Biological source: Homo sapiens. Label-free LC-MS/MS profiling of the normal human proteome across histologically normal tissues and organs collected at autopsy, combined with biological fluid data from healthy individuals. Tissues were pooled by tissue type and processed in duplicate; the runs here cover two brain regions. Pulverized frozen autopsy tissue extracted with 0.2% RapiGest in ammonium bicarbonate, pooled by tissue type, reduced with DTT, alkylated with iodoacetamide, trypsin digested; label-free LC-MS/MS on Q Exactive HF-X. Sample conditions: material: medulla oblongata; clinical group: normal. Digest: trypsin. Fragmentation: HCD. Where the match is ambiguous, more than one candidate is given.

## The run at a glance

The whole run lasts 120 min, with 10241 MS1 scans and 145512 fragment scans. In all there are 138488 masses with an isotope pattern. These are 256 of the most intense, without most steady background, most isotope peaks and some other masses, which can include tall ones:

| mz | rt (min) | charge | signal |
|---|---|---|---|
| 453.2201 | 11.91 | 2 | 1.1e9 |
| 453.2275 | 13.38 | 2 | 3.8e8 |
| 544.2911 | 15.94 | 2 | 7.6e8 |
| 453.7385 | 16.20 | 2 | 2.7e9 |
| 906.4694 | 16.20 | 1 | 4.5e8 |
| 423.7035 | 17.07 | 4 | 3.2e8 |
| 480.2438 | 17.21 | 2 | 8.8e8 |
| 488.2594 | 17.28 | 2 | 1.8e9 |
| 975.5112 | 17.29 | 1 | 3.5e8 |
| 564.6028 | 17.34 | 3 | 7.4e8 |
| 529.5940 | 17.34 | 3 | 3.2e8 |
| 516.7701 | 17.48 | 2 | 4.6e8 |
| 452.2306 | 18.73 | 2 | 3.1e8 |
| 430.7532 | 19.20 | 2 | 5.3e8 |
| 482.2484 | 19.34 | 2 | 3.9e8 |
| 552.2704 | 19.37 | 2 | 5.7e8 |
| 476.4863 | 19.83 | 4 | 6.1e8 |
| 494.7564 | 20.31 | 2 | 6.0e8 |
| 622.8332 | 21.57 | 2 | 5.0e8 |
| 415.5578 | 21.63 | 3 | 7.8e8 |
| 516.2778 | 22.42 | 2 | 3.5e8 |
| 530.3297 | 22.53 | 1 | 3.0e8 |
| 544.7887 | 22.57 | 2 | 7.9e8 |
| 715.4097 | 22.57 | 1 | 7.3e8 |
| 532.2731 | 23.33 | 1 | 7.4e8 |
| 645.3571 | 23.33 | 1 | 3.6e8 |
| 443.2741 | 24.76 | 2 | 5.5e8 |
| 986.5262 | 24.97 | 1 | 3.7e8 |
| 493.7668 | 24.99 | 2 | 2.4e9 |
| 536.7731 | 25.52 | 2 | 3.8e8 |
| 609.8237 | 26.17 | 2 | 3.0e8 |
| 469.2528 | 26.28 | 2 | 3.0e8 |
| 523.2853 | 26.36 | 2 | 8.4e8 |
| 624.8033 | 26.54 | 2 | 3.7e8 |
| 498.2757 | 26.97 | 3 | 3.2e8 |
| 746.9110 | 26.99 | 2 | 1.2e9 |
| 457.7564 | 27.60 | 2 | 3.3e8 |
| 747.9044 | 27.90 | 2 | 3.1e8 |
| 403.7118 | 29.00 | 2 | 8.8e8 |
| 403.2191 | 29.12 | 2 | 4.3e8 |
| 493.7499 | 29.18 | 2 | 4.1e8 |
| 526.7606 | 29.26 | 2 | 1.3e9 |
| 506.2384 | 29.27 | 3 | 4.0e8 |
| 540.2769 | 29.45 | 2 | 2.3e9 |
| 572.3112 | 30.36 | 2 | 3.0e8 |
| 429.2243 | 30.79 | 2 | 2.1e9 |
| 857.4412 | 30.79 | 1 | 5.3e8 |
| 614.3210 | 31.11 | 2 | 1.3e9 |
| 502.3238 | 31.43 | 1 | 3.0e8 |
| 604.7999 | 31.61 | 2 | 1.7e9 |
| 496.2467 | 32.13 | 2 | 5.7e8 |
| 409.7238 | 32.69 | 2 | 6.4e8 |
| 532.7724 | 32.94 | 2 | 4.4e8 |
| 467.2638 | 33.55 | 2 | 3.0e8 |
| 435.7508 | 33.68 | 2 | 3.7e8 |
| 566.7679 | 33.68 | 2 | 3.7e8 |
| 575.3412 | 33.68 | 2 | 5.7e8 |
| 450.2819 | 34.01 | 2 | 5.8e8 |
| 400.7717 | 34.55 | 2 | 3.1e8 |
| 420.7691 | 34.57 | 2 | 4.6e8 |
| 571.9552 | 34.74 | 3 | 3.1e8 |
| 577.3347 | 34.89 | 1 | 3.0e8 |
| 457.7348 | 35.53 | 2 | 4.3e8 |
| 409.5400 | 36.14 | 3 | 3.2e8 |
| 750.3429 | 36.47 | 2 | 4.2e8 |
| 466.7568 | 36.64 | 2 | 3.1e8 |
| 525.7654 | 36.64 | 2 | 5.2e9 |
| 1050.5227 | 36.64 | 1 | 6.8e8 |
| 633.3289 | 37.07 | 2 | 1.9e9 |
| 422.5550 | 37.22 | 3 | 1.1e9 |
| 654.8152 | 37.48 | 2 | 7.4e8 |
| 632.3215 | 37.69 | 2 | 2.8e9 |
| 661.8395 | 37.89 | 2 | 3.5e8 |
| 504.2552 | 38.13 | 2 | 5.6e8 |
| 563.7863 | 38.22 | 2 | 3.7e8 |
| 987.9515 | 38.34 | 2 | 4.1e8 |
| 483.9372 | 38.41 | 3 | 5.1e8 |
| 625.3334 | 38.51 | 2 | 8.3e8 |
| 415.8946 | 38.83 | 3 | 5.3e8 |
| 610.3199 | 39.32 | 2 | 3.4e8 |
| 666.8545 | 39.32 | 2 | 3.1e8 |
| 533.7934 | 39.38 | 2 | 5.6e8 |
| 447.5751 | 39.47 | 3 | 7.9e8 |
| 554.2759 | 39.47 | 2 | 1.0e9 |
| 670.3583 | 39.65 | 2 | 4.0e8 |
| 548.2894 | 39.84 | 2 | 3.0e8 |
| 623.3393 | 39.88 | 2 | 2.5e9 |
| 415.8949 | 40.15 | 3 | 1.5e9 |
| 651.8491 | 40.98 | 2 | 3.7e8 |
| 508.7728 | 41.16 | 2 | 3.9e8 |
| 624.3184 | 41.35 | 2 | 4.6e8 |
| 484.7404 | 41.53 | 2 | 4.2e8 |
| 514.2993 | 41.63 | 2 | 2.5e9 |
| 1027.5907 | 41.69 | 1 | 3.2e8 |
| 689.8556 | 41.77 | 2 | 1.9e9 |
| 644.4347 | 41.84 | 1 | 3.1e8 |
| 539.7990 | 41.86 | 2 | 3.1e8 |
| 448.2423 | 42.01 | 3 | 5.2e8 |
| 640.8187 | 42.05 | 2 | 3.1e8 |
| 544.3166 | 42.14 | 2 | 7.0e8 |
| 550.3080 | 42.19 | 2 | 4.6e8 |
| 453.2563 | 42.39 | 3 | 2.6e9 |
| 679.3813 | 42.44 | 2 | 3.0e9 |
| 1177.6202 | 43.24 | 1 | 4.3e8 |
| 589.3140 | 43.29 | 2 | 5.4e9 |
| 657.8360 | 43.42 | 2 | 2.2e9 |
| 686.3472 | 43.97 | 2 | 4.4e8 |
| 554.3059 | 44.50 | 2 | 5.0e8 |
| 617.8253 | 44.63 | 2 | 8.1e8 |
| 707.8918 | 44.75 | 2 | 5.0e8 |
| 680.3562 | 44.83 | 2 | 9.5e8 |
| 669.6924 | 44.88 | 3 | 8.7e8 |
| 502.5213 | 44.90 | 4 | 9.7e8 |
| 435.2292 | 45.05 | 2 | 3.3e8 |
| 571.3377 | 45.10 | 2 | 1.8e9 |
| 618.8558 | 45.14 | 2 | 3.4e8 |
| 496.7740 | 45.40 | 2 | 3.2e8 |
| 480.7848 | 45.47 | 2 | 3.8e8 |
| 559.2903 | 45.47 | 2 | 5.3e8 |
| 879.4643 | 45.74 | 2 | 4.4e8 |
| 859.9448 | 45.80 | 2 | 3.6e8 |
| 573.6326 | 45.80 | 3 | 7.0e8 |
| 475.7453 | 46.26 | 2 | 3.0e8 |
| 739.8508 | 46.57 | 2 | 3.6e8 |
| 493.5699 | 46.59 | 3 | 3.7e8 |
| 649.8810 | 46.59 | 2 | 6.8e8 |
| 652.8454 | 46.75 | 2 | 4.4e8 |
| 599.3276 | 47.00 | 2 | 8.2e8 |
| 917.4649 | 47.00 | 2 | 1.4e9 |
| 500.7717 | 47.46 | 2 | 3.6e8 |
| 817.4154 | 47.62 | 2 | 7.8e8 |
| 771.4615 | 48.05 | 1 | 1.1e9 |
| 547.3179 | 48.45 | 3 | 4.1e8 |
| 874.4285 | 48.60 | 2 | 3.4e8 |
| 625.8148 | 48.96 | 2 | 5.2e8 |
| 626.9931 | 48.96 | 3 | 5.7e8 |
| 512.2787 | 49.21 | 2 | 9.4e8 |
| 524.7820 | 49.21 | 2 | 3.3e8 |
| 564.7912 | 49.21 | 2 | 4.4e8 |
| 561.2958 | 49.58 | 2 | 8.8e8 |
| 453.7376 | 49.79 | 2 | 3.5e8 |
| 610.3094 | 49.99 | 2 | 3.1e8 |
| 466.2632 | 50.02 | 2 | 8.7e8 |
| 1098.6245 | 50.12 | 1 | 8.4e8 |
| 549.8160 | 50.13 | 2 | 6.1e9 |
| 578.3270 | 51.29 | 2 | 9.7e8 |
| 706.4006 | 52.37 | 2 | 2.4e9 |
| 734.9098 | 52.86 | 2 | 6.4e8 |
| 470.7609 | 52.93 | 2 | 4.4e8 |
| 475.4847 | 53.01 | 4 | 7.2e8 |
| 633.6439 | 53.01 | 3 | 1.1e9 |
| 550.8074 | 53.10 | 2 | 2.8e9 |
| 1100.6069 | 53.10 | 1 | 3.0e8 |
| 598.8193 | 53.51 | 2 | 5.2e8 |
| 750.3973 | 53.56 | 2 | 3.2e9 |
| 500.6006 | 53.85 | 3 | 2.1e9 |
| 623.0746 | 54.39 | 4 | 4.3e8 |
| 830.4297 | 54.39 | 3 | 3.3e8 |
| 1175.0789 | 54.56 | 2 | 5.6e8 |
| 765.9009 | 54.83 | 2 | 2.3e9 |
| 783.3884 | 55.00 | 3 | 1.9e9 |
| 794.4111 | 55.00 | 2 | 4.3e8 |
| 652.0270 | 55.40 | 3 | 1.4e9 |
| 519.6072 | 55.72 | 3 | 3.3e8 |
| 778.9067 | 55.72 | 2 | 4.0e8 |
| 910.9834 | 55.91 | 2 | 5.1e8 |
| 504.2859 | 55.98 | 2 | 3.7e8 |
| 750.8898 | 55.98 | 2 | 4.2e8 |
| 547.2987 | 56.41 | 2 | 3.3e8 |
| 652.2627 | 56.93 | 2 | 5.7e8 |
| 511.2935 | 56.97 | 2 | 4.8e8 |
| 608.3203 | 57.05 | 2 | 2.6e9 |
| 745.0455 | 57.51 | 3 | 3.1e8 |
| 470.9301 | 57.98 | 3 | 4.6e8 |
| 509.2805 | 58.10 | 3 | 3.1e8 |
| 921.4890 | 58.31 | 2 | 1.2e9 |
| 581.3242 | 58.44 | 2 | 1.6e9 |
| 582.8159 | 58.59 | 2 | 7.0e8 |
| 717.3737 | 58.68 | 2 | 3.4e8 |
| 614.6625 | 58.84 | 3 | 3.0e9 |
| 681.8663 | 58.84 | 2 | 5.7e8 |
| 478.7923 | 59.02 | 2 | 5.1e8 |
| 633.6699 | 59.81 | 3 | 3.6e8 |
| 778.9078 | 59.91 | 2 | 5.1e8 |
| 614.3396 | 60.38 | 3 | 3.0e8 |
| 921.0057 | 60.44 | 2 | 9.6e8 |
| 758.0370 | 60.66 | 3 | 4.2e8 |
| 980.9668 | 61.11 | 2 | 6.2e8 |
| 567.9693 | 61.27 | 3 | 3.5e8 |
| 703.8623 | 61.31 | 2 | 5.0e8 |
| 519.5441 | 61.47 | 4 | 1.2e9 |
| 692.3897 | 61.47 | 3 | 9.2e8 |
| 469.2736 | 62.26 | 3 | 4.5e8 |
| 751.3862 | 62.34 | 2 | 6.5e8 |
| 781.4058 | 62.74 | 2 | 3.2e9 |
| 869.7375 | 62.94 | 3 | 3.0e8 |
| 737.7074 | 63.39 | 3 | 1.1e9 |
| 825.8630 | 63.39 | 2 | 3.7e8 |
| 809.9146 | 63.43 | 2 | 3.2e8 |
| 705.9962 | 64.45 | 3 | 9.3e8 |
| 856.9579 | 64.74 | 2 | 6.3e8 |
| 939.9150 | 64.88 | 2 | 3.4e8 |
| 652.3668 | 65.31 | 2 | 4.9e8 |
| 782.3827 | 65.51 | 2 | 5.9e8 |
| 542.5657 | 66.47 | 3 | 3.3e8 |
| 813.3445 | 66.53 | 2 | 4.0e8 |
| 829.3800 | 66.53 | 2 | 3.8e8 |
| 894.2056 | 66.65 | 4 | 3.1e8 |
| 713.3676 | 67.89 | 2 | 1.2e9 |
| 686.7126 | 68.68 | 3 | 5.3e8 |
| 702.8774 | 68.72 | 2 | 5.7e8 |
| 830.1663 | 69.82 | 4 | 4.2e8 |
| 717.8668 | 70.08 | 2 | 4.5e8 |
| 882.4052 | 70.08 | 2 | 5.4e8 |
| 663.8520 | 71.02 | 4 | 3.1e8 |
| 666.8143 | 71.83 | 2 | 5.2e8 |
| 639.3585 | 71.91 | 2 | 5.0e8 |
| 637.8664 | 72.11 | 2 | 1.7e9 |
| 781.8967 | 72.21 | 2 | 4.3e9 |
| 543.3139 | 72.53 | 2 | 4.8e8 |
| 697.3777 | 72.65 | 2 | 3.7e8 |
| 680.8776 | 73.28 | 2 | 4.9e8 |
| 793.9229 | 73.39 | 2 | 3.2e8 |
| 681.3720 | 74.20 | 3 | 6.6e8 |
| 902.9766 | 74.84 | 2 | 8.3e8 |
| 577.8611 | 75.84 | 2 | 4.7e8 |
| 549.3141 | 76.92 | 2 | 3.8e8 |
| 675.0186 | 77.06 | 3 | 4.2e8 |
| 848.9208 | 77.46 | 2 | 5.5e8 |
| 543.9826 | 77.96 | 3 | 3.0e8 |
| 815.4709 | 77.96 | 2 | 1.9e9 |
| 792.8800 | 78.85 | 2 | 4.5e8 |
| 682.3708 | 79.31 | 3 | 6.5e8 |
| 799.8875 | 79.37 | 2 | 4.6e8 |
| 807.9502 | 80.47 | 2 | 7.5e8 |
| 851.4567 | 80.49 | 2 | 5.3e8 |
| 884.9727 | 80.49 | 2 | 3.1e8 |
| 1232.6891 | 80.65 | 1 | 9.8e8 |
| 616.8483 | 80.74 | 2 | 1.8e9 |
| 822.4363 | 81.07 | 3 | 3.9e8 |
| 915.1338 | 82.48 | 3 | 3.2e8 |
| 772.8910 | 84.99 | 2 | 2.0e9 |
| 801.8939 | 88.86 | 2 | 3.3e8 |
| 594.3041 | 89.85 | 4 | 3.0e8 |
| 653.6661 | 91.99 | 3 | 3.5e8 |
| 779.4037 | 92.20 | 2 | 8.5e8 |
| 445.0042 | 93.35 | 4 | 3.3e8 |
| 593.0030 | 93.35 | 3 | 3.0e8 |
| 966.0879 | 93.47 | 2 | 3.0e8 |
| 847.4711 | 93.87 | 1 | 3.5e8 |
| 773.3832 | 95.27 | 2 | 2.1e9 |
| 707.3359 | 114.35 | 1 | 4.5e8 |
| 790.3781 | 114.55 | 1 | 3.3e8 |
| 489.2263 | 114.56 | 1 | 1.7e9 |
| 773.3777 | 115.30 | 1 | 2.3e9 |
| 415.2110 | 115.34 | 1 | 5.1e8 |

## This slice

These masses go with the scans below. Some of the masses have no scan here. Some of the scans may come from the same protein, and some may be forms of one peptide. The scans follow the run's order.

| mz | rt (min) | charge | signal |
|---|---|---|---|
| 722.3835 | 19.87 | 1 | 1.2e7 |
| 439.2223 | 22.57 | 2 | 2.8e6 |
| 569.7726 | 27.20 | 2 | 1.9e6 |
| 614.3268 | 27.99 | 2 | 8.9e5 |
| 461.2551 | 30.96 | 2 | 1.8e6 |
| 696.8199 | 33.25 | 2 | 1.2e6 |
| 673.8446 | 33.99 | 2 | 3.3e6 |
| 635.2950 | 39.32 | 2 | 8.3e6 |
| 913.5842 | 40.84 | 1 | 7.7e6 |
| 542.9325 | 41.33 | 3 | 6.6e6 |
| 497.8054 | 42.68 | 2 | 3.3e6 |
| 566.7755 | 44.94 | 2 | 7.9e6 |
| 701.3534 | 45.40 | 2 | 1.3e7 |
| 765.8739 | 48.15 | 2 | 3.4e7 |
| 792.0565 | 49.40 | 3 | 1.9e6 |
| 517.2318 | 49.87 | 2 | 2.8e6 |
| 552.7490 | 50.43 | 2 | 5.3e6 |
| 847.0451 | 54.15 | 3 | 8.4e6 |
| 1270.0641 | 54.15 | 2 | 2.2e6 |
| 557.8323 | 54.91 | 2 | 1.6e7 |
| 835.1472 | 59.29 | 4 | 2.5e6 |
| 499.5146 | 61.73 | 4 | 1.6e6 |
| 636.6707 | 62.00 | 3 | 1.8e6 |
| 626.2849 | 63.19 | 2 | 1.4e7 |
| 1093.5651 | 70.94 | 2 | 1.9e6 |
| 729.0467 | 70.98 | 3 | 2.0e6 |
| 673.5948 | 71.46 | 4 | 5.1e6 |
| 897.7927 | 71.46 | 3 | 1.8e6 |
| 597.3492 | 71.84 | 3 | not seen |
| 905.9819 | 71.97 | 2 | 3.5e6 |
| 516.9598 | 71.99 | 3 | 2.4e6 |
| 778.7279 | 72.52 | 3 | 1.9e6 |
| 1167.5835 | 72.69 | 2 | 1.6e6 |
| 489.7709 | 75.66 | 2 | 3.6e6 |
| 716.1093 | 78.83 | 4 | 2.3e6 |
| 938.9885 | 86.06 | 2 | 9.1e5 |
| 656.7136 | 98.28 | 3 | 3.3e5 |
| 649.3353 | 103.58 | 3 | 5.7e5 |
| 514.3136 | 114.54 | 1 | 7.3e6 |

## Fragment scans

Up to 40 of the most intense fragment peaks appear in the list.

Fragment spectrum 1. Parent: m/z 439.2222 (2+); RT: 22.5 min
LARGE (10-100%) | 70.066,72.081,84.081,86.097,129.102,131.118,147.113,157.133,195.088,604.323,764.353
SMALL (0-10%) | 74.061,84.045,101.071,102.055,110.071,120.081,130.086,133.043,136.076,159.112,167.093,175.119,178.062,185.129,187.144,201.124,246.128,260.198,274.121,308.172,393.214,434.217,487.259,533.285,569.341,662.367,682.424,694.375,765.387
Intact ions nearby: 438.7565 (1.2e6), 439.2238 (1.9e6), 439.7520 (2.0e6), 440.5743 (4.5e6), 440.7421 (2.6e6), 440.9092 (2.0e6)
Peak annotations: 72.08 [immonium V] | 86.10 [immonium L/I] | 133.04 [immonium C(cam)] | 175.12 [y1] | 246.13 [a2] | 274.12 [b2] | 434.22 [y3] | 533.29 [y4] | 604.32 [y5] | 764.35 [y6]
Leading candidate: IC(+57.02)AVVC(+57.02)R 98%
Protein: Carnosine synthase 1 (CARNS1, A5YM72)

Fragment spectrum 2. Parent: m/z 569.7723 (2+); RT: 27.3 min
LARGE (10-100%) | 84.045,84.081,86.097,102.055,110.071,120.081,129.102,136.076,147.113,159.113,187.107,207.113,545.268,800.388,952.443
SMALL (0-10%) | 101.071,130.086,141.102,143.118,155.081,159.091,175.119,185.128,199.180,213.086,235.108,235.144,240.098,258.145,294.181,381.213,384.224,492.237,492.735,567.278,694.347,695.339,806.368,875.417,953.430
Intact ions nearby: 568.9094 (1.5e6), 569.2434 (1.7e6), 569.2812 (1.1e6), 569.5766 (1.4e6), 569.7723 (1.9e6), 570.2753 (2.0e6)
Peak annotations: 84.05 [immonium E-H2O] | 84.08 [immonium K-NH3] | 101.07 [immonium Q] | 102.06 [immonium E] | 120.08 [immonium F] | 129.10 [y1-H2O] | 130.09 [y1-NH3] | 147.11 [y1] | 159.11 [a2] | 187.11 [b2] | 294.18 [y2] | 381.21 [y3] | 567.28 [y5] | 695.34 [y6] | 806.37 [y7-NH3] | 952.44 [y8]
Leading candidate: SVEQQADSFK 99%
Protein: Dynamin-like GTPase OPA1, mitochondrial (OPA1, O60313)

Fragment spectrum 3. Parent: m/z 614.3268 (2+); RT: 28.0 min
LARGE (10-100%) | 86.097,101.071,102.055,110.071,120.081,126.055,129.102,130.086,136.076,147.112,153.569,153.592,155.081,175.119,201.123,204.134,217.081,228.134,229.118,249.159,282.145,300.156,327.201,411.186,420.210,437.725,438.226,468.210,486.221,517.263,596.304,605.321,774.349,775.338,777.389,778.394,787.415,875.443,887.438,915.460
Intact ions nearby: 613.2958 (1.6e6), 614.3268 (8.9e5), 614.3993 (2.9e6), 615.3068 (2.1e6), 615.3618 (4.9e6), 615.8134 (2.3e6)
Peak annotations: 86.10 [immonium L/I] | 101.07 [a1] | 175.12 [y1] | 605.32 [precursor-H2O++] | 787.42 [y6] | 915.46 [y7]
Leading candidate: QALQDLQQQR 45% or something unlisted 55%
Protein: Early endosome antigen 1 (EEA1, Q15075), if the peptide is right

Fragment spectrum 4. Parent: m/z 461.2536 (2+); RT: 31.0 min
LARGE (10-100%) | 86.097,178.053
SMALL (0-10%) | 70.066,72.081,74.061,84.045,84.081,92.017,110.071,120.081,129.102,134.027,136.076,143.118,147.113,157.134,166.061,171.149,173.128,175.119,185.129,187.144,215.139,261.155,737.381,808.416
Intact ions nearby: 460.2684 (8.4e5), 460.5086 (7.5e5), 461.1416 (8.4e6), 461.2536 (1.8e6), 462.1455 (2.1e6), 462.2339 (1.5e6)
Peak annotations: 84.05 [immonium E-H2O] | 84.08 [immonium K-NH3] | 86.10 [immonium L/I] | 129.10 [y1-H2O] | 136.08 [immonium Y] | 147.11 [y1] | 157.13 [a2] | 185.13 [b2] | 261.16 [y3] | 737.38 [y7] | 808.42 [y8]
Leading candidate: IAEAYLGGK 80% or something unlisted 20%
Protein: Heat shock-related 70 kDa protein 2 (HSPA2, P54652), if the peptide is right

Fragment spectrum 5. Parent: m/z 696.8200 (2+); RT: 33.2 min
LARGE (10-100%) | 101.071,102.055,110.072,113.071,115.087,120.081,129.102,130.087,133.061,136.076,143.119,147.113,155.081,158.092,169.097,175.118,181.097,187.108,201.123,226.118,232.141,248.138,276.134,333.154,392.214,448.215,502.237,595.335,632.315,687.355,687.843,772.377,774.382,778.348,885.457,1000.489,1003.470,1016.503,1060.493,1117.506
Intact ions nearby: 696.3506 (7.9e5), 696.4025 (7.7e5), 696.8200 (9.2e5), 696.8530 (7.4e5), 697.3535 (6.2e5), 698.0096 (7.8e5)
Peak annotations: 101.07 [a1] | 102.06 [immonium E] | 120.08 [immonium F] | 155.08 [internal GP] | 158.09 [y1-NH3] | 175.12 [y1] | 201.12 [internal IS] | 226.12 [internal PGA] | 232.14 [y2] | 248.14 [a2] | 276.13 [b2] | 333.15 [b3] | 448.22 [y4] | 502.24 [y10++] | 778.35 [y7] | 1003.47 [y10] | 1060.49 [y11] | 1117.51 [y12]
Leading candidate: (+57.02)-AFGGPGAGC(+57.02)ISEGR 70% or something unlisted 30%
Protein: Fructosamine-3-kinase (FN3K, Q9H479), if the peptide is right

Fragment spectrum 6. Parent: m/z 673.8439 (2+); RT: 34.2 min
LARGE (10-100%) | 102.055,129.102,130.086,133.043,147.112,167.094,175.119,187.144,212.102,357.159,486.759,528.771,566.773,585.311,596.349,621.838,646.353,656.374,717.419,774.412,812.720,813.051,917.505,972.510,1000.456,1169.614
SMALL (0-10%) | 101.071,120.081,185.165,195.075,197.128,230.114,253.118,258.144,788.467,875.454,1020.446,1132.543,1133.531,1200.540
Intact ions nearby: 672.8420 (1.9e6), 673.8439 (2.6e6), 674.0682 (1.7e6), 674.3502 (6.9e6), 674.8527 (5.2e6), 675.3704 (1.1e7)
Peak annotations: 102.06 [immonium E] | 133.04 [immonium C(cam)] | 175.12 [y1] | 187.14 [a2] | 197.13 [b2-H2O] | 212.10 [internal TGA-H2O] | 230.11 [internal TGA] | 357.16 [b3-H2O] | 486.76 [y10++] | 566.77 [y11++] | 646.35 [y6] | 774.41 [y8] | 875.45 [y9] | 972.51 [y10] | 1132.54 [y11]
Leading candidate: LTC(+57.02)PTGASAELAR 99%
Protein: Carnosine synthase 1 (CARNS1, A5YM72)

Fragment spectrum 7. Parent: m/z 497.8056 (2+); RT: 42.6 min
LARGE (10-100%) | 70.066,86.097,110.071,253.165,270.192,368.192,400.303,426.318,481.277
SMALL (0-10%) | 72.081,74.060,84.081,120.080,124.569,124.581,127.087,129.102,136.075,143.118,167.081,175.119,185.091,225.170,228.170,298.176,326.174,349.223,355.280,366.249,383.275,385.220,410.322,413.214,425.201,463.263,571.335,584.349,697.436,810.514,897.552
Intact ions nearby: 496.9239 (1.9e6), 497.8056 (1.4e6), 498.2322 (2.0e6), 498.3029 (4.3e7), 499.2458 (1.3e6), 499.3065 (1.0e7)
Peak annotations: 70.07 [immonium P] | 84.08 [immonium K-NH3] | 86.10 [immonium L/I] | 167.08 [b2-H2O] | 175.12 [y1] | 185.09 [b2] | 298.18 [b3] | 349.22 [y6++] | 584.35 [y5] | 697.44 [y6] | 810.51 [y7] | 897.55 [y8]
Leading candidate: PSLIPPSKR 80% or something unlisted 20%
Protein: Epidermal growth factor receptor substrate 15-like 1 (EPS15L1, Q9UBC2), if the peptide is right

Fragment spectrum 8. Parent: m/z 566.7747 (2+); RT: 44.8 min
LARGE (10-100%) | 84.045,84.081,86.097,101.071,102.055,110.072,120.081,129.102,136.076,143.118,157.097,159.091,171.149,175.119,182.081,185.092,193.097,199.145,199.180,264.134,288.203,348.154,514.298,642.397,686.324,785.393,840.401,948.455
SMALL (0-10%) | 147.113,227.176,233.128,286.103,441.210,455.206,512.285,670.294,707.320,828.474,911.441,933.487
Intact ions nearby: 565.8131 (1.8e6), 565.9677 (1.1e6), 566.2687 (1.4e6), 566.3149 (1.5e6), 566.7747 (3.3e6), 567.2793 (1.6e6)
Peak annotations: 120.08 [immonium F] | 136.08 [immonium Y] | 157.10 [a2] | 175.12 [y1] | 185.09 [b2] | 348.15 [b3] | 686.32 [y5] | 785.39 [y6] | 948.46 [y7]
Leading candidate: SPYVNYSFR 98%
Protein: Neuronal cell adhesion molecule (NRCAM, Q92823)

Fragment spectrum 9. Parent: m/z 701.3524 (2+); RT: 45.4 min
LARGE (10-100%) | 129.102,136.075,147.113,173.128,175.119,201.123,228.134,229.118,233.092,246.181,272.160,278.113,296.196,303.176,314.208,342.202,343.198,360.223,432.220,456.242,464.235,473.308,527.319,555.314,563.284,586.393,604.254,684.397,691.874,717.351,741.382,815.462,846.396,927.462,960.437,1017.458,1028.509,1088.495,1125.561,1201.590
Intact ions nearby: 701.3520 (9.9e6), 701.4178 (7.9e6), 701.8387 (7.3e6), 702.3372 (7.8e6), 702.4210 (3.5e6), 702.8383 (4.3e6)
Peak annotations: 173.13 [a2] | 175.12 [y1] | 201.12 [b2] | 272.16 [internal SLA] | 296.20 [b3-H2O] | 303.18 [y3] | 314.21 [b3] | 432.22 [y4] | 717.35 [y7] | 846.40 [y8] | 960.44 [y9] | 1017.46 [y10] | 1088.50 [y11] | 1201.59 [y12]
Leading candidate: LSLAGNELGDEGAR 99%
Protein: Ribonuclease inhibitor (RNH1, P13489)

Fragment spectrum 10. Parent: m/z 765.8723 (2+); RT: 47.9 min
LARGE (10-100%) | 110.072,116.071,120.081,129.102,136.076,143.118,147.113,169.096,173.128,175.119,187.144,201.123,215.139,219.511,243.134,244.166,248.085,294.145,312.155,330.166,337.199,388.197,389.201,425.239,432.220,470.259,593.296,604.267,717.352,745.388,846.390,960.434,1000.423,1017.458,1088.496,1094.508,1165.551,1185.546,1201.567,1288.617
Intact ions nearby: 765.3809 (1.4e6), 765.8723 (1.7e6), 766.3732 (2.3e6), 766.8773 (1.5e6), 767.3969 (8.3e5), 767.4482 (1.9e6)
Against scan 9, the neutral mass is about 129.04 Da heavier. Shared peaks include that scan's y1, y4, y7, y8, y9, y10 and y11. Shifted by that mass: that scan's b2 to 330.17 (b3 here).
Peak annotations: 173.13 [internal LS-CO] | 175.12 [y1] | 201.12 [internal LS] | 215.14 [a2] | 243.13 [b2] | 312.16 [b3-H2O] | 330.17 [b3] | 425.24 [b4-H2O] | 432.22 [y4] | 604.27 [y6] | 717.35 [y7] | 846.39 [y8] | 960.43 [y9] | 1000.42 [y10-NH3] | 1017.46 [y10] | 1088.50 [y11] | 1288.62 [y13]
Leading candidate: ELSLAGNELGDEGAR 99%
Protein: Ribonuclease inhibitor (RNH1, P13489)

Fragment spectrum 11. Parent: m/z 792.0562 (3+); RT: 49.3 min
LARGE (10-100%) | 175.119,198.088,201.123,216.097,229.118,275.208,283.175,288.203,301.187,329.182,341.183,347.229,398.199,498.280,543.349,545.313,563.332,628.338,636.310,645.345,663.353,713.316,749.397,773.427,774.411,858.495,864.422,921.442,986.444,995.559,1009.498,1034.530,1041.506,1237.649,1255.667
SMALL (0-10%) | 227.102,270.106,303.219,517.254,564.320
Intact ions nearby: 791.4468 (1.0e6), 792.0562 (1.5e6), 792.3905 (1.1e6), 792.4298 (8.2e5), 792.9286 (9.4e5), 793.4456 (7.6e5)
Peak annotations: 175.12 [y1] | 201.12 [a2] | 229.12 [b2] | 288.20 [y2] | 329.18 [a3] | 636.31 [y5] | 749.40 [y6] | 864.42 [y7] | 921.44 [y8] | 986.44 [b9] | 1009.50 [y18++] | 1034.53 [y9]
Leading candidate: DLQGGEKEEPEKLGDIC(+57.02)TSLR 99%
Protein: Synaptotagmin-2 (SYT2, Q8N9I0)

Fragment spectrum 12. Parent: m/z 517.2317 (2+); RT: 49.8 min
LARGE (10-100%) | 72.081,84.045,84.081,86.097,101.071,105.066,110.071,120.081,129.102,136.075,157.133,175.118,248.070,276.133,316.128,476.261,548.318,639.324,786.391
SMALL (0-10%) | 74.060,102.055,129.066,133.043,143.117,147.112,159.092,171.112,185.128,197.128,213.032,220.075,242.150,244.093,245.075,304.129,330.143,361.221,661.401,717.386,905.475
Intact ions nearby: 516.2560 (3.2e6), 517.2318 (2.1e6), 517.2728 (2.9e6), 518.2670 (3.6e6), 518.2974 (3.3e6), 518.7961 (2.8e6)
Peak annotations: 120.08 [immonium F] | 133.04 [immonium C(cam)] | 136.08 [immonium Y] | 175.12 [y1] | 220.08 [a2] | 248.07 [b2] | 476.26 [y4] | 639.32 [y5] | 786.39 [y6]
Leading candidate: SC(+57.02)FYGPFR 98%
Protein: Delta-aminolevulinic acid dehydratase (ALAD, P13716)

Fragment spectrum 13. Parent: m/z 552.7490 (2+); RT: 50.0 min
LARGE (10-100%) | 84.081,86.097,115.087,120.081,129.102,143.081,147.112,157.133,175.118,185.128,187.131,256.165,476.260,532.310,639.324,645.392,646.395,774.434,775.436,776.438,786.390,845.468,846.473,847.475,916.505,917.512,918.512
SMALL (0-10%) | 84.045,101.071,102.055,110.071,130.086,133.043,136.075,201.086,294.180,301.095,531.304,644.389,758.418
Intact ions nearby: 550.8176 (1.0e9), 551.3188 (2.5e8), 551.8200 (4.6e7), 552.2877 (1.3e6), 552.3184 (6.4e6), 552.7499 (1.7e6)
Relative to scan 12, the neutral mass is about 71.03 Da heavier. Recurring here: that scan's y1, y4, y5 and y6.
Peak annotations: 120.08 [immonium F] | 133.04 [immonium C(cam)] | 136.08 [immonium Y] | 175.12 [y1] | 301.10 [b3-H2O] | 476.26 [y4] | 639.32 [y5] | 786.39 [y6]
Leading candidate: ASC(+57.02)FYGPFR 90%
Protein: Delta-aminolevulinic acid dehydratase (ALAD, P13716)

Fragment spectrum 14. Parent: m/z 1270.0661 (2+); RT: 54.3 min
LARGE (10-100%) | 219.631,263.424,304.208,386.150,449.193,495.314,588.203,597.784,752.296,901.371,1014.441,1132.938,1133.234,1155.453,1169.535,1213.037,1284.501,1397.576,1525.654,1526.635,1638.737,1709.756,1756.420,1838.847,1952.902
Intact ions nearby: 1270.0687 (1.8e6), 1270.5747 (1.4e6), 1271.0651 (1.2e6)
Peak annotations: 386.15 [internal PC(+57.02)Q] | 449.19 [y3] | 588.20 [b5] | 752.30 [y6] | 901.37 [b8] | 1014.44 [b9] | 1155.45 [y10] | 1284.50 [y11] | 1397.58 [y12] | 1525.65 [y13] | 1638.74 [y14] | 1838.85 [y16]
Leading candidate: DSPC(+57.02)QLEALKLESC(+57.02)GVTSDNC(+57.02)R 90%
Protein: Ribonuclease inhibitor (RNH1, P13489)

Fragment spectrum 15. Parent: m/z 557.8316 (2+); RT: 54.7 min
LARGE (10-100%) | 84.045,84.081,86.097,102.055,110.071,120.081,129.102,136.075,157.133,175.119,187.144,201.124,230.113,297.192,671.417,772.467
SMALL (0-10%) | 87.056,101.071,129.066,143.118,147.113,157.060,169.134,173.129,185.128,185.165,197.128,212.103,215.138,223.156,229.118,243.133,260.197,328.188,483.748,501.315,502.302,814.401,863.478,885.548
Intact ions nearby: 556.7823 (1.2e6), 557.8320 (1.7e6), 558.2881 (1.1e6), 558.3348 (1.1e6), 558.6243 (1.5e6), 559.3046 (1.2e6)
Peak annotations: 86.10 [immonium L/I] | 87.06 [immonium N] | 101.07 [a2] | 129.07 [b2] | 175.12 [y1] | 187.14 [internal TI-CO] | 197.13 [internal TI-H2O] | 212.10 [b3-H2O] | 215.14 [internal TI] | 230.11 [b3] | 501.32 [y4] | 671.42 [y6] | 772.47 [y7] | 885.55 [y8]
Leading candidate: AGTITGLNVLR 99%
Protein: Heat shock-related 70 kDa protein 2 (HSPA2, P54652)

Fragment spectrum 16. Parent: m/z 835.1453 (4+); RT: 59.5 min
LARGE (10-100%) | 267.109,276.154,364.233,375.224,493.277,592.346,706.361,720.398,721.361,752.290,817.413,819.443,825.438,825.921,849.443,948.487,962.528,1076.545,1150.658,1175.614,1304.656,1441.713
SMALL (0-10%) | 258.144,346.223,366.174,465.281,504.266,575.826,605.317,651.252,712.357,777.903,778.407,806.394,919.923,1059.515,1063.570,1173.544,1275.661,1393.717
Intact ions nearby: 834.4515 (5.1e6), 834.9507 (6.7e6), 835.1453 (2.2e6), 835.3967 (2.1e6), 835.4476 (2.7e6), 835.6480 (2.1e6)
Peak annotations: 651.25 [y5] | 752.29 [y6] | 806.39 [b14-NH3++] | 919.92 [y16++]
Leading candidate: VLC(+57.02)QGLKDSPC(+57.02)QLEALKLESC(+57.02)GVTSDNC(+57.02)R 55% or something unlisted 45%
Protein: Ribonuclease inhibitor (RNH1, P13489), if the peptide is right
Probable second peptide in the scan: LLHEVQELTTEVEK (2+, m/z 834.45): 276.15 [y2] | 364.23 [b3] | 375.22 [y3] | 493.28 [b4] | 504.27 [y4] | 592.35 [b5] | 605.32 [y5] | 706.36 [y6] | 819.44 [y7] | 849.44 [b7] | 948.49 [y8] | 962.53 [b8] | 1076.55 [y9] | 1175.61 [y10] | 1304.66 [y11] | 1441.71 [y12]

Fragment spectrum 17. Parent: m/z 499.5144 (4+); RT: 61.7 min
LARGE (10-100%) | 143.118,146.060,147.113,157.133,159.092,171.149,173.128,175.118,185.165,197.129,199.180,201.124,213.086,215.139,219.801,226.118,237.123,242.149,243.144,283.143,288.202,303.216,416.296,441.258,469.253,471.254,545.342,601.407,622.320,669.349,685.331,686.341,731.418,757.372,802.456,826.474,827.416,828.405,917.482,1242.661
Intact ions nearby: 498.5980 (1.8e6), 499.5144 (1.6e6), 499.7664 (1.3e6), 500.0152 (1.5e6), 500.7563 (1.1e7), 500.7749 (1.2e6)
Peak annotations: 147.11 [y1] | 159.09 [immonium W] | 173.13 [a2] | 201.12 [b2] | 303.22 [y2] | 416.30 [y3] | 545.34 [y4] | 731.42 [y5] | 802.46 [y6] | 917.48 [y7] | 1242.66 [y10]
Leading candidate: VTYFNKPDIDAWELRK 99%
Protein: Cytochrome c oxidase subunit 5A, mitochondrial (COX5A, P20674)

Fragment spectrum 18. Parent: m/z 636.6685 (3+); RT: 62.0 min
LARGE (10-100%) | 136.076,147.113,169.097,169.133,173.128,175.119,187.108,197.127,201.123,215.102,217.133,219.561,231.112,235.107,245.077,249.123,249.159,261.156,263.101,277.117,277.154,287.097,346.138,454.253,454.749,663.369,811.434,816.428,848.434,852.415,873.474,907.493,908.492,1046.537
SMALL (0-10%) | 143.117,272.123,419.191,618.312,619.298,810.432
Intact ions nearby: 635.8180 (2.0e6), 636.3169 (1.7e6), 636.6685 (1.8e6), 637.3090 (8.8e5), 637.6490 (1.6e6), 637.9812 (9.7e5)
Peak annotations: 136.08 [immonium Y] | 147.11 [y1] | 249.16 [a2] | 277.15 [b2] | 816.43 [y14++] | 1046.54 [y9]
Leading candidate: YLSLEQKTEELEGQIK 60% or something unlisted 40%
Protein: Early endosome antigen 1 (EEA1, Q15075), if the peptide is right

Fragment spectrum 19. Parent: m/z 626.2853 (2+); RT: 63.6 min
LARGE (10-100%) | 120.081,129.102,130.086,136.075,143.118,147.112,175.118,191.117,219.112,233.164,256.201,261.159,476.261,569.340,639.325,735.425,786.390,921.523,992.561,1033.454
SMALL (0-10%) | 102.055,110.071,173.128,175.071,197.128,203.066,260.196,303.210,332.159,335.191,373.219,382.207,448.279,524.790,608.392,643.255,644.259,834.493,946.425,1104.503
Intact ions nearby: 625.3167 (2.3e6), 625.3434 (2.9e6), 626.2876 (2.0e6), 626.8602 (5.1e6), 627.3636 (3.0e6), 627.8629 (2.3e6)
Relative to scan 13, this peptide measures about 147.07 Da heavier. The peaks in common include scan 13's y1, y4, y5 and y6.
Peak annotations: 120.08 [immonium F] | 136.08 [immonium Y] | 175.12 [y1] | 191.12 [a2] | 219.11 [b2] | 476.26 [y4] | 639.33 [y5] | 786.39 [y6] | 946.43 [y7] | 1033.45 [y8]
Leading candidate: FASC(+57.02)FYGPFR 99%
Protein: Delta-aminolevulinic acid dehydratase (ALAD, P13716)
Probable second peptide in the scan: FLASVSTVLTSK (2+, m/z 626.86): 147.11 [y1] | 261.16 [b2] | 335.19 [y3] | 448.28 [y4] | 735.43 [y7] | 834.49 [y8] | 921.52 [y9] | 992.56 [y10]

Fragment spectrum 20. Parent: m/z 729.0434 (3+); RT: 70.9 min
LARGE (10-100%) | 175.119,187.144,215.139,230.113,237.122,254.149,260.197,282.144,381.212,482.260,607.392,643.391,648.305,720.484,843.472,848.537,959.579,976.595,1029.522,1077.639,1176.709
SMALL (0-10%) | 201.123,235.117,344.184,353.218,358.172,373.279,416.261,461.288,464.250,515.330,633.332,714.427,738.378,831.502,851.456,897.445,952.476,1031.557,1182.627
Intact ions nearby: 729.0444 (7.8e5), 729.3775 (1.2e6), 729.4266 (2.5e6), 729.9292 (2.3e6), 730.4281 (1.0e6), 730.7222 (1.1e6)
Peak annotations: 175.12 [y1] | 187.14 [a2] | 215.14 [b2] | 344.18 [b3] | 416.26 [y4] | 515.33 [y5] | 643.39 [y6] | 714.43 [y7] | 843.47 [y8] | 1029.52 [y10] | 1182.63 [y12-NH3]
Leading candidate: TLEVALAQC(+57.02)GLGEEAQVAAVR 90%
Protein: Carnosine synthase 1 (CARNS1, A5YM72)

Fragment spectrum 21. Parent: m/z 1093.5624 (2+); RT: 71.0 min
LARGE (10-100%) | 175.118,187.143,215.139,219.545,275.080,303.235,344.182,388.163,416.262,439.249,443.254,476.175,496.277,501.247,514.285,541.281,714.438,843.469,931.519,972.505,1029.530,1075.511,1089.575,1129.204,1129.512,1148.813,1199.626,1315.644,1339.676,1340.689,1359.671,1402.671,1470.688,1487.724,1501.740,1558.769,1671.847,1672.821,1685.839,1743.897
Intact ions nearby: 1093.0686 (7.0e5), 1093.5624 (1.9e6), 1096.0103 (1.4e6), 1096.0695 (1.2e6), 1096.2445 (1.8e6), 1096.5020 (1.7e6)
Peak annotations: 175.12 [y1] | 187.14 [a2] | 215.14 [b2] | 344.18 [b3] | 388.16 [internal C(+57.02)GLG] | 416.26 [y4] | 443.25 [b4] | 496.28 [b5-H2O] | 514.29 [b5] | 843.47 [y8] | 972.51 [y9] | 1029.53 [y10] | 1199.63 [y12] | 1359.67 [y13] | 1470.69 [y14-NH3] | 1487.72 [y14] | 1558.77 [y15] | 1671.85 [y16]
Leading candidate: TLEVALAQC(+57.02)GLGEEAQVAAVR with an M+1 precursor 99%
Protein: Carnosine synthase 1 (CARNS1, A5YM72)

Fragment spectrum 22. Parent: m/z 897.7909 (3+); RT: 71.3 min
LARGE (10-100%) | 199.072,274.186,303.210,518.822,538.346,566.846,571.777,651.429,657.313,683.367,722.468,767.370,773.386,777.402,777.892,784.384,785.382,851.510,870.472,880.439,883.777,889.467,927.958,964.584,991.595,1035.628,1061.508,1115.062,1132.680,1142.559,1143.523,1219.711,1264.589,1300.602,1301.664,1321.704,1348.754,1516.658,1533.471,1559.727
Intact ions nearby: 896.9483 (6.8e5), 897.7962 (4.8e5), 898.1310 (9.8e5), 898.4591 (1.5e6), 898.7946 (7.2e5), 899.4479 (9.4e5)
Peak annotations: 538.35 [y4] | 566.85 [y10++] | 651.43 [y5] | 722.47 [y6] | 851.51 [y7] | 964.58 [y8] | 1035.63 [y9] | 1132.68 [y10] | 1219.71 [y11] | 1348.75 [y12]
Leading candidate: VPKDERGSAADSEESPAIEAIHLLR with an M+1 precursor 90%
Protein: Delta-aminolevulinic acid dehydratase (ALAD, P13716)

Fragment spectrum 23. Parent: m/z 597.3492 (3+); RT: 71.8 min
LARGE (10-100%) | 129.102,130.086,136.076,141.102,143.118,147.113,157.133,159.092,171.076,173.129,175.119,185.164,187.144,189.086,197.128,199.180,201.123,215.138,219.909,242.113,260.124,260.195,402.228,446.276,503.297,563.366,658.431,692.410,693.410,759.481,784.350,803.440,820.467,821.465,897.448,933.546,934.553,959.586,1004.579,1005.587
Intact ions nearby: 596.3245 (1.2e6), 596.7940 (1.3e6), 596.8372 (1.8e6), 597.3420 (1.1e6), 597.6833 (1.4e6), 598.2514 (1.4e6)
Peak annotations: 129.10 [y1-H2O] | 130.09 [y1-NH3] | 147.11 [y1] | 159.09 [immonium W] | 260.20 [y2] | 446.28 [y3] | 658.43 [y5] | 759.48 [y6] | 959.59 [y8]
Leading candidate: VKHDHTLSLTVLWLK 90%
Protein: Neuronal cell adhesion molecule (NRCAM, Q92823)

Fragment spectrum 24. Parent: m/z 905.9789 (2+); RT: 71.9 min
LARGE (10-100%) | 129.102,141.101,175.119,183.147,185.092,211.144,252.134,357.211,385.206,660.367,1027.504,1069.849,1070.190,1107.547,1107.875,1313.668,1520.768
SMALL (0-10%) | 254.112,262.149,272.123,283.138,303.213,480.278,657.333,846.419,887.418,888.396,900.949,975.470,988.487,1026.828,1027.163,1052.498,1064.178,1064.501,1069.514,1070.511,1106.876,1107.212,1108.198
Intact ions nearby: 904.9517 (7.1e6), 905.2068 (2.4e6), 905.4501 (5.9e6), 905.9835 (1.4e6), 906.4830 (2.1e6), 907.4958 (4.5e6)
Peak annotations: 129.10 [a1] | 357.21 [a3] | 385.21 [b3] | 480.28 [b4-H2O] | 657.33 [y5] | 1313.67 [y13]
Leading candidate: (+57.02)-VIDLPGGGAAFVMEHLK 35% or something unlisted 65%
Protein: Fructosamine-3-kinase (FN3K, Q9H479), if the peptide is right

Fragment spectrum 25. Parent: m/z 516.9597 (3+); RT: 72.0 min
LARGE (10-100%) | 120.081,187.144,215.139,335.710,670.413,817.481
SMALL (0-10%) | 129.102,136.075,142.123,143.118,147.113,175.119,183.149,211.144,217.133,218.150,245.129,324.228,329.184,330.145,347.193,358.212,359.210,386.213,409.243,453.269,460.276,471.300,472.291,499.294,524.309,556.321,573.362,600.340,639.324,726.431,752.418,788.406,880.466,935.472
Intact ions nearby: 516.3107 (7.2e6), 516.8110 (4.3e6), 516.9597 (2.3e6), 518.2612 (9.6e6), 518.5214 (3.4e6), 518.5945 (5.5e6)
Peak annotations: 120.08 [immonium F] | 136.08 [immonium Y] | 175.12 [y1] | 386.21 [y4] | 499.29 [y5] | 556.32 [y6] | 639.32 [b5] | 726.43 [y8] | 752.42 [b6] | 880.47 [b8]
Leading candidate: RATYFLAGLGLGPGR 99%
Protein: Carnosine synthase 1 (CARNS1, A5YM72)

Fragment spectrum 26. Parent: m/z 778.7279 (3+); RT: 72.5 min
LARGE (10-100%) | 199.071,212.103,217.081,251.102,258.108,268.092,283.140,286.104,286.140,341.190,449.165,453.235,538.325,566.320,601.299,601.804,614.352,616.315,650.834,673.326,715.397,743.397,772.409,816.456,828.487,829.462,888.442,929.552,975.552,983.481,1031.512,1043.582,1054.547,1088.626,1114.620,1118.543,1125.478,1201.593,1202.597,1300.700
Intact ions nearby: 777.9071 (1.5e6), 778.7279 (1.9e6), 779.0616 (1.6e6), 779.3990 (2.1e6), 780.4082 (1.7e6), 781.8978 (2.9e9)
Peak annotations: 212.10 [b2] | 283.14 [b3] | 286.14 [internal GID] | 341.19 [y3] | 566.32 [b6] | 616.32 [y5] | 715.40 [y6] | 772.41 [y7] | 1031.51 [y9] | 1118.54 [y10]
Leading candidate: (+57.02)-GPAIGIDLGTTYSC(+57.02)VGVFQHGK 35% or something unlisted 65%
Protein: Heat shock-related 70 kDa protein 2 (HSPA2, P54652), if the peptide is right

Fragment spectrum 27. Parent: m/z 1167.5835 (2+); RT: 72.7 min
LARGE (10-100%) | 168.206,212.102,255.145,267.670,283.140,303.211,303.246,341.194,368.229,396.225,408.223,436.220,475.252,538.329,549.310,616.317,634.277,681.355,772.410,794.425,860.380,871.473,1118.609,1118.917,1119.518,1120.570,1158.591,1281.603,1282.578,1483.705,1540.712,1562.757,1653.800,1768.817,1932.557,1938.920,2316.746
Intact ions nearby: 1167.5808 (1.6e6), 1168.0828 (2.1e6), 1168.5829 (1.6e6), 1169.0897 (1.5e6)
Peak annotations: 212.10 [b2] | 255.15 [a3] | 283.14 [b3] | 341.19 [y3] | 368.23 [a4] | 396.23 [b4] | 616.32 [y5] | 681.36 [b7] | 772.41 [y7] | 794.43 [b8] | 871.47 [y8] | 1158.59 [precursor-H2O++] | 1281.60 [y11] | 1483.71 [y13] | 1540.71 [y14] | 1562.76 [b15] | 1653.80 [y15] | 1768.82 [y16] | 1938.92 [y18]
Leading candidate: (+57.02)-GPAIGIDLGTTYSC(+57.02)VGVFQHGK 55% or something unlisted 45%
Protein: Heat shock-related 70 kDa protein 2 (HSPA2, P54652), if the peptide is right

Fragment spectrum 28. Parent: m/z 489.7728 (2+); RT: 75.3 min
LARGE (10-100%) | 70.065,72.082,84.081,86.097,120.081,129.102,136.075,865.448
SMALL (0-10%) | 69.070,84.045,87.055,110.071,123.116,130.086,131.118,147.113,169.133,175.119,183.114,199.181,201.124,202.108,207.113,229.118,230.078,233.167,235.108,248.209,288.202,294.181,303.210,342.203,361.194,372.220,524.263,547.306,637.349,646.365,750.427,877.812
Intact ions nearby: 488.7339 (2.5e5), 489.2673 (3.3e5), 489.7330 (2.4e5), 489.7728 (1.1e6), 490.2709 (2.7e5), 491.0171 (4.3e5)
Peak annotations: 86.10 [immonium L/I] | 136.08 [immonium Y] | 175.12 [y1] | 201.12 [a2] | 229.12 [b2] | 342.20 [b3] | 361.19 [y2] | 524.26 [y3] | 637.35 [y4] | 750.43 [y5] | 865.45 [y6]
Leading candidate: IDLLYWR 99%
Protein: Reticulon-1 (RTN1, Q16799)

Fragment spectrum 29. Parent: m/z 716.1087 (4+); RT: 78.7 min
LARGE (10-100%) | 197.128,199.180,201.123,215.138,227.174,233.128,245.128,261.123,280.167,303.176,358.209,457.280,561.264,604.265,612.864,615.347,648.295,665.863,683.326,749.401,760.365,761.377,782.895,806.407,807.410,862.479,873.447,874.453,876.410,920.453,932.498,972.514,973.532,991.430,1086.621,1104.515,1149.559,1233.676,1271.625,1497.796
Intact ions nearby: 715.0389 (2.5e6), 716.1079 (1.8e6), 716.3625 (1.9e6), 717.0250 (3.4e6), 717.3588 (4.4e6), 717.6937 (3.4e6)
Peak annotations: 199.18 [a2] | 227.17 [b2] | 303.18 [y2] | 561.26 [y4] | 604.27 [internal PYIDD] | 648.30 [y5] | 749.40 [b13++] | 761.38 [y6] | 876.41 [y7] | 991.43 [y8] | 1104.52 [y9] | 1271.63 [b22-NH3++] | 1497.80 [b13]
Leading candidate: IIKDHLLEESTFAPYIDDLSEEQR 90%
Protein: Reticulon-1 (RTN1, Q16799)

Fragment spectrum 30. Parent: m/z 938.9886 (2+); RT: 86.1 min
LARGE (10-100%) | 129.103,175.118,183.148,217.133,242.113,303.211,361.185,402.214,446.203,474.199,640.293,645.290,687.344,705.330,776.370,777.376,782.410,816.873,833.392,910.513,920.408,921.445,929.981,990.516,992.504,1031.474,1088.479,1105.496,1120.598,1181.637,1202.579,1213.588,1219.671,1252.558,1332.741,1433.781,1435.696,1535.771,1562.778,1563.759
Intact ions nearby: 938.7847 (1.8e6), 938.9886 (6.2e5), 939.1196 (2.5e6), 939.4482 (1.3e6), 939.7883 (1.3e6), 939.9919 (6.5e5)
Peak annotations: 175.12 [y1] | 640.29 [b6-H2O] | 929.98 [precursor-H2O++] | 992.50 [y8] | 1120.60 [y9] | 1219.67 [y10] | 1332.74 [y11] | 1433.78 [y12]
Leading candidate: EGQETLVKEEVEAFLR 90%
Protein: Carnosine synthase 1 (CARNS1, A5YM72)

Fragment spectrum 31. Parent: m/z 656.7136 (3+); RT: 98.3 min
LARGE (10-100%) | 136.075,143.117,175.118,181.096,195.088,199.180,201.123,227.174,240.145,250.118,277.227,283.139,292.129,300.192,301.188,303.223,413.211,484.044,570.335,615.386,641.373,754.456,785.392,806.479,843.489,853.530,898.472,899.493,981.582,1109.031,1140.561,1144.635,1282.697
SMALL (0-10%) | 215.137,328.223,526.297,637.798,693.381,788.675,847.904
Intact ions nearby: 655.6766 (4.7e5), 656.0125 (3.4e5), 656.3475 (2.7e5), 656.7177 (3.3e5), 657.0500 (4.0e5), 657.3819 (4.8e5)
Peak annotations: 136.08 [immonium Y] | 199.18 [a2] | 215.14 [internal LT] | 227.17 [b2] | 283.14 [internal PAN] | 292.13 [internal YQ] | 300.19 [y3] | 328.22 [b3] | 570.34 [y5] | 641.37 [y6] | 754.46 [y7] | 806.48 [b8-H2O] | 853.53 [y8] | 981.58 [y9] | 1144.64 [y10]
Leading candidate: ILTPANTLYQVIANRPAL 99%
Protein: Neuronal cell adhesion molecule (NRCAM, Q92823)

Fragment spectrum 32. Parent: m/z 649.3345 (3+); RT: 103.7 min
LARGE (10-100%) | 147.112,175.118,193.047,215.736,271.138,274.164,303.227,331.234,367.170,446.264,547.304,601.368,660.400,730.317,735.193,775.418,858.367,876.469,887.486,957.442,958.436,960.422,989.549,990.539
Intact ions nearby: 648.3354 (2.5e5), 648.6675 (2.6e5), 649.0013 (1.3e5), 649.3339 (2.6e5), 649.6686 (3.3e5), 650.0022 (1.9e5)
Peak annotations: 147.11 [y1] | 331.23 [y3] | 367.17 [b3] | 446.26 [y4] | 547.30 [y5] | 660.40 [y6] | 730.32 [b6] | 775.42 [y7] | 858.37 [b7] | 876.47 [y8] | 957.44 [b8] | 989.55 [y9]
Leading candidate: (+57.02)-TAHSFEQVLTDITDAIK 50% or TAH(+57.02)SFEQVLTDITDAIK 25% or something unlisted 25%
Protein: Serine/threonine-protein kinase DCLK1 (DCLK1, O15075), if the peptide is right

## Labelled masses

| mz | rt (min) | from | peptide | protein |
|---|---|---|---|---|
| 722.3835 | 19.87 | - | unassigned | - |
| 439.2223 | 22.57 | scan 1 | IC(+57.02)AVVC(+57.02)R | CARNS1 |
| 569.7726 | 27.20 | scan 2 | SVEQQADSFK | OPA1 |
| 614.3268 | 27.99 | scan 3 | QALQDLQQQR (only a guess) | EEA1, if the peptide is right |
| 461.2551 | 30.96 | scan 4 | IAEAYLGGK (uncertain) | HSPA2, if the peptide is right |
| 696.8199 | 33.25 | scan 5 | (+57.02)-AFGGPGAGC(+57.02)ISEGR (uncertain) | FN3K, if the peptide is right |
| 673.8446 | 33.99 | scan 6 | LTC(+57.02)PTGASAELAR | CARNS1 |
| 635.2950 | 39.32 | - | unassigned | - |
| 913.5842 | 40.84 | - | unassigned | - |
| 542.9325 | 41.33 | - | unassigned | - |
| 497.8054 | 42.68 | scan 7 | PSLIPPSKR (uncertain) | EPS15L1, if the peptide is right |
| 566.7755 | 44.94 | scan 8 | SPYVNYSFR | NRCAM |
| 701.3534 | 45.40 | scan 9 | LSLAGNELGDEGAR | RNH1 |
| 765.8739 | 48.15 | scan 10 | ELSLAGNELGDEGAR | RNH1 |
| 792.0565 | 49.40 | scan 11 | DLQGGEKEEPEKLGDIC(+57.02)TSLR | SYT2 |
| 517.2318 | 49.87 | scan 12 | SC(+57.02)FYGPFR | ALAD |
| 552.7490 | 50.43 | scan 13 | ASC(+57.02)FYGPFR | ALAD |
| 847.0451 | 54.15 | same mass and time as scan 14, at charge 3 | DSPC(+57.02)QLEALKLESC(+57.02)GVTSDNC(+57.02)R | RNH1 |
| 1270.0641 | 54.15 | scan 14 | DSPC(+57.02)QLEALKLESC(+57.02)GVTSDNC(+57.02)R | RNH1 |
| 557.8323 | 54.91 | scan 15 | AGTITGLNVLR | HSPA2 |
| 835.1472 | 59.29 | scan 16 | VLC(+57.02)QGLKDSPC(+57.02)QLEALKLESC(+57.02)GVTSDNC(+57.02)R (uncertain) | RNH1, if the peptide is right |
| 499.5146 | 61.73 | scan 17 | VTYFNKPDIDAWELRK | COX5A |
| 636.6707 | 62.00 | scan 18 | YLSLEQKTEELEGQIK (uncertain) | EEA1, if the peptide is right |
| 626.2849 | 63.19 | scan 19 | FASC(+57.02)FYGPFR | ALAD |
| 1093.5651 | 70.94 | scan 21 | TLEVALAQC(+57.02)GLGEEAQVAAVR with an M+1 precursor | CARNS1 |
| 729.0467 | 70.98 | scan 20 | TLEVALAQC(+57.02)GLGEEAQVAAVR | CARNS1 |
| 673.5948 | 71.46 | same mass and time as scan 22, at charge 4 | VPKDERGSAADSEESPAIEAIHLLR with an M+1 precursor | ALAD |
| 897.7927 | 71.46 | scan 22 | VPKDERGSAADSEESPAIEAIHLLR with an M+1 precursor | ALAD |
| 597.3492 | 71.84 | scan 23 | VKHDHTLSLTVLWLK | NRCAM |
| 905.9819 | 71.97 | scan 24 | (+57.02)-VIDLPGGGAAFVMEHLK (only a guess) | FN3K, if the peptide is right |
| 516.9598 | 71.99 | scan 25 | RATYFLAGLGLGPGR | CARNS1 |
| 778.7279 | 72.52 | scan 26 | (+57.02)-GPAIGIDLGTTYSC(+57.02)VGVFQHGK (only a guess) | HSPA2, if the peptide is right |
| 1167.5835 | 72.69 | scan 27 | (+57.02)-GPAIGIDLGTTYSC(+57.02)VGVFQHGK (uncertain) | HSPA2, if the peptide is right |
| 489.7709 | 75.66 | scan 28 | IDLLYWR | RTN1 |
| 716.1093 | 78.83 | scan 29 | IIKDHLLEESTFAPYIDDLSEEQR | RTN1 |
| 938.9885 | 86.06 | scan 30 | EGQETLVKEEVEAFLR | CARNS1 |
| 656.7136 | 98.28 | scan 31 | ILTPANTLYQVIANRPAL | NRCAM |
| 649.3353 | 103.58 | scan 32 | (+57.02)-TAHSFEQVLTDITDAIK (only a guess) | DCLK1, if the peptide is right |
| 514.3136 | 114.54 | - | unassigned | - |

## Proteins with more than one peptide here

- Scans 1, 6, 20, 21, 25 and 30: 5 peptides of Carnosine synthase 1 (CARNS1, A5YM72). These scans cover residues 48-62, 73-85, 137-152, 232-238 and 269-289 of its 827 residues.
- Scans 8, 23 and 31: 3 peptides of Neuronal cell adhesion molecule (NRCAM, Q92823). These scans cover residues 456-473, 569-583 and 712-720 of its 1304 residues.
- Scans 9, 10 and 14: 3 peptides of Ribonuclease inhibitor (RNH1, P13489). These scans cover residues 196-217 and 288-302 of its 461 residues. Scan 16 may belong here too.
- Scans 12, 13, 19 and 22: 4 peptides of Delta-aminolevulinic acid dehydratase (ALAD, P13716). These scans cover residues 85-109 and 200-209 of its 330 residues.
- Scans 28 and 29: 2 peptides of Reticulon-1 (RTN1, Q16799). These scans cover residues 249-272 and 590-596 of its 776 residues.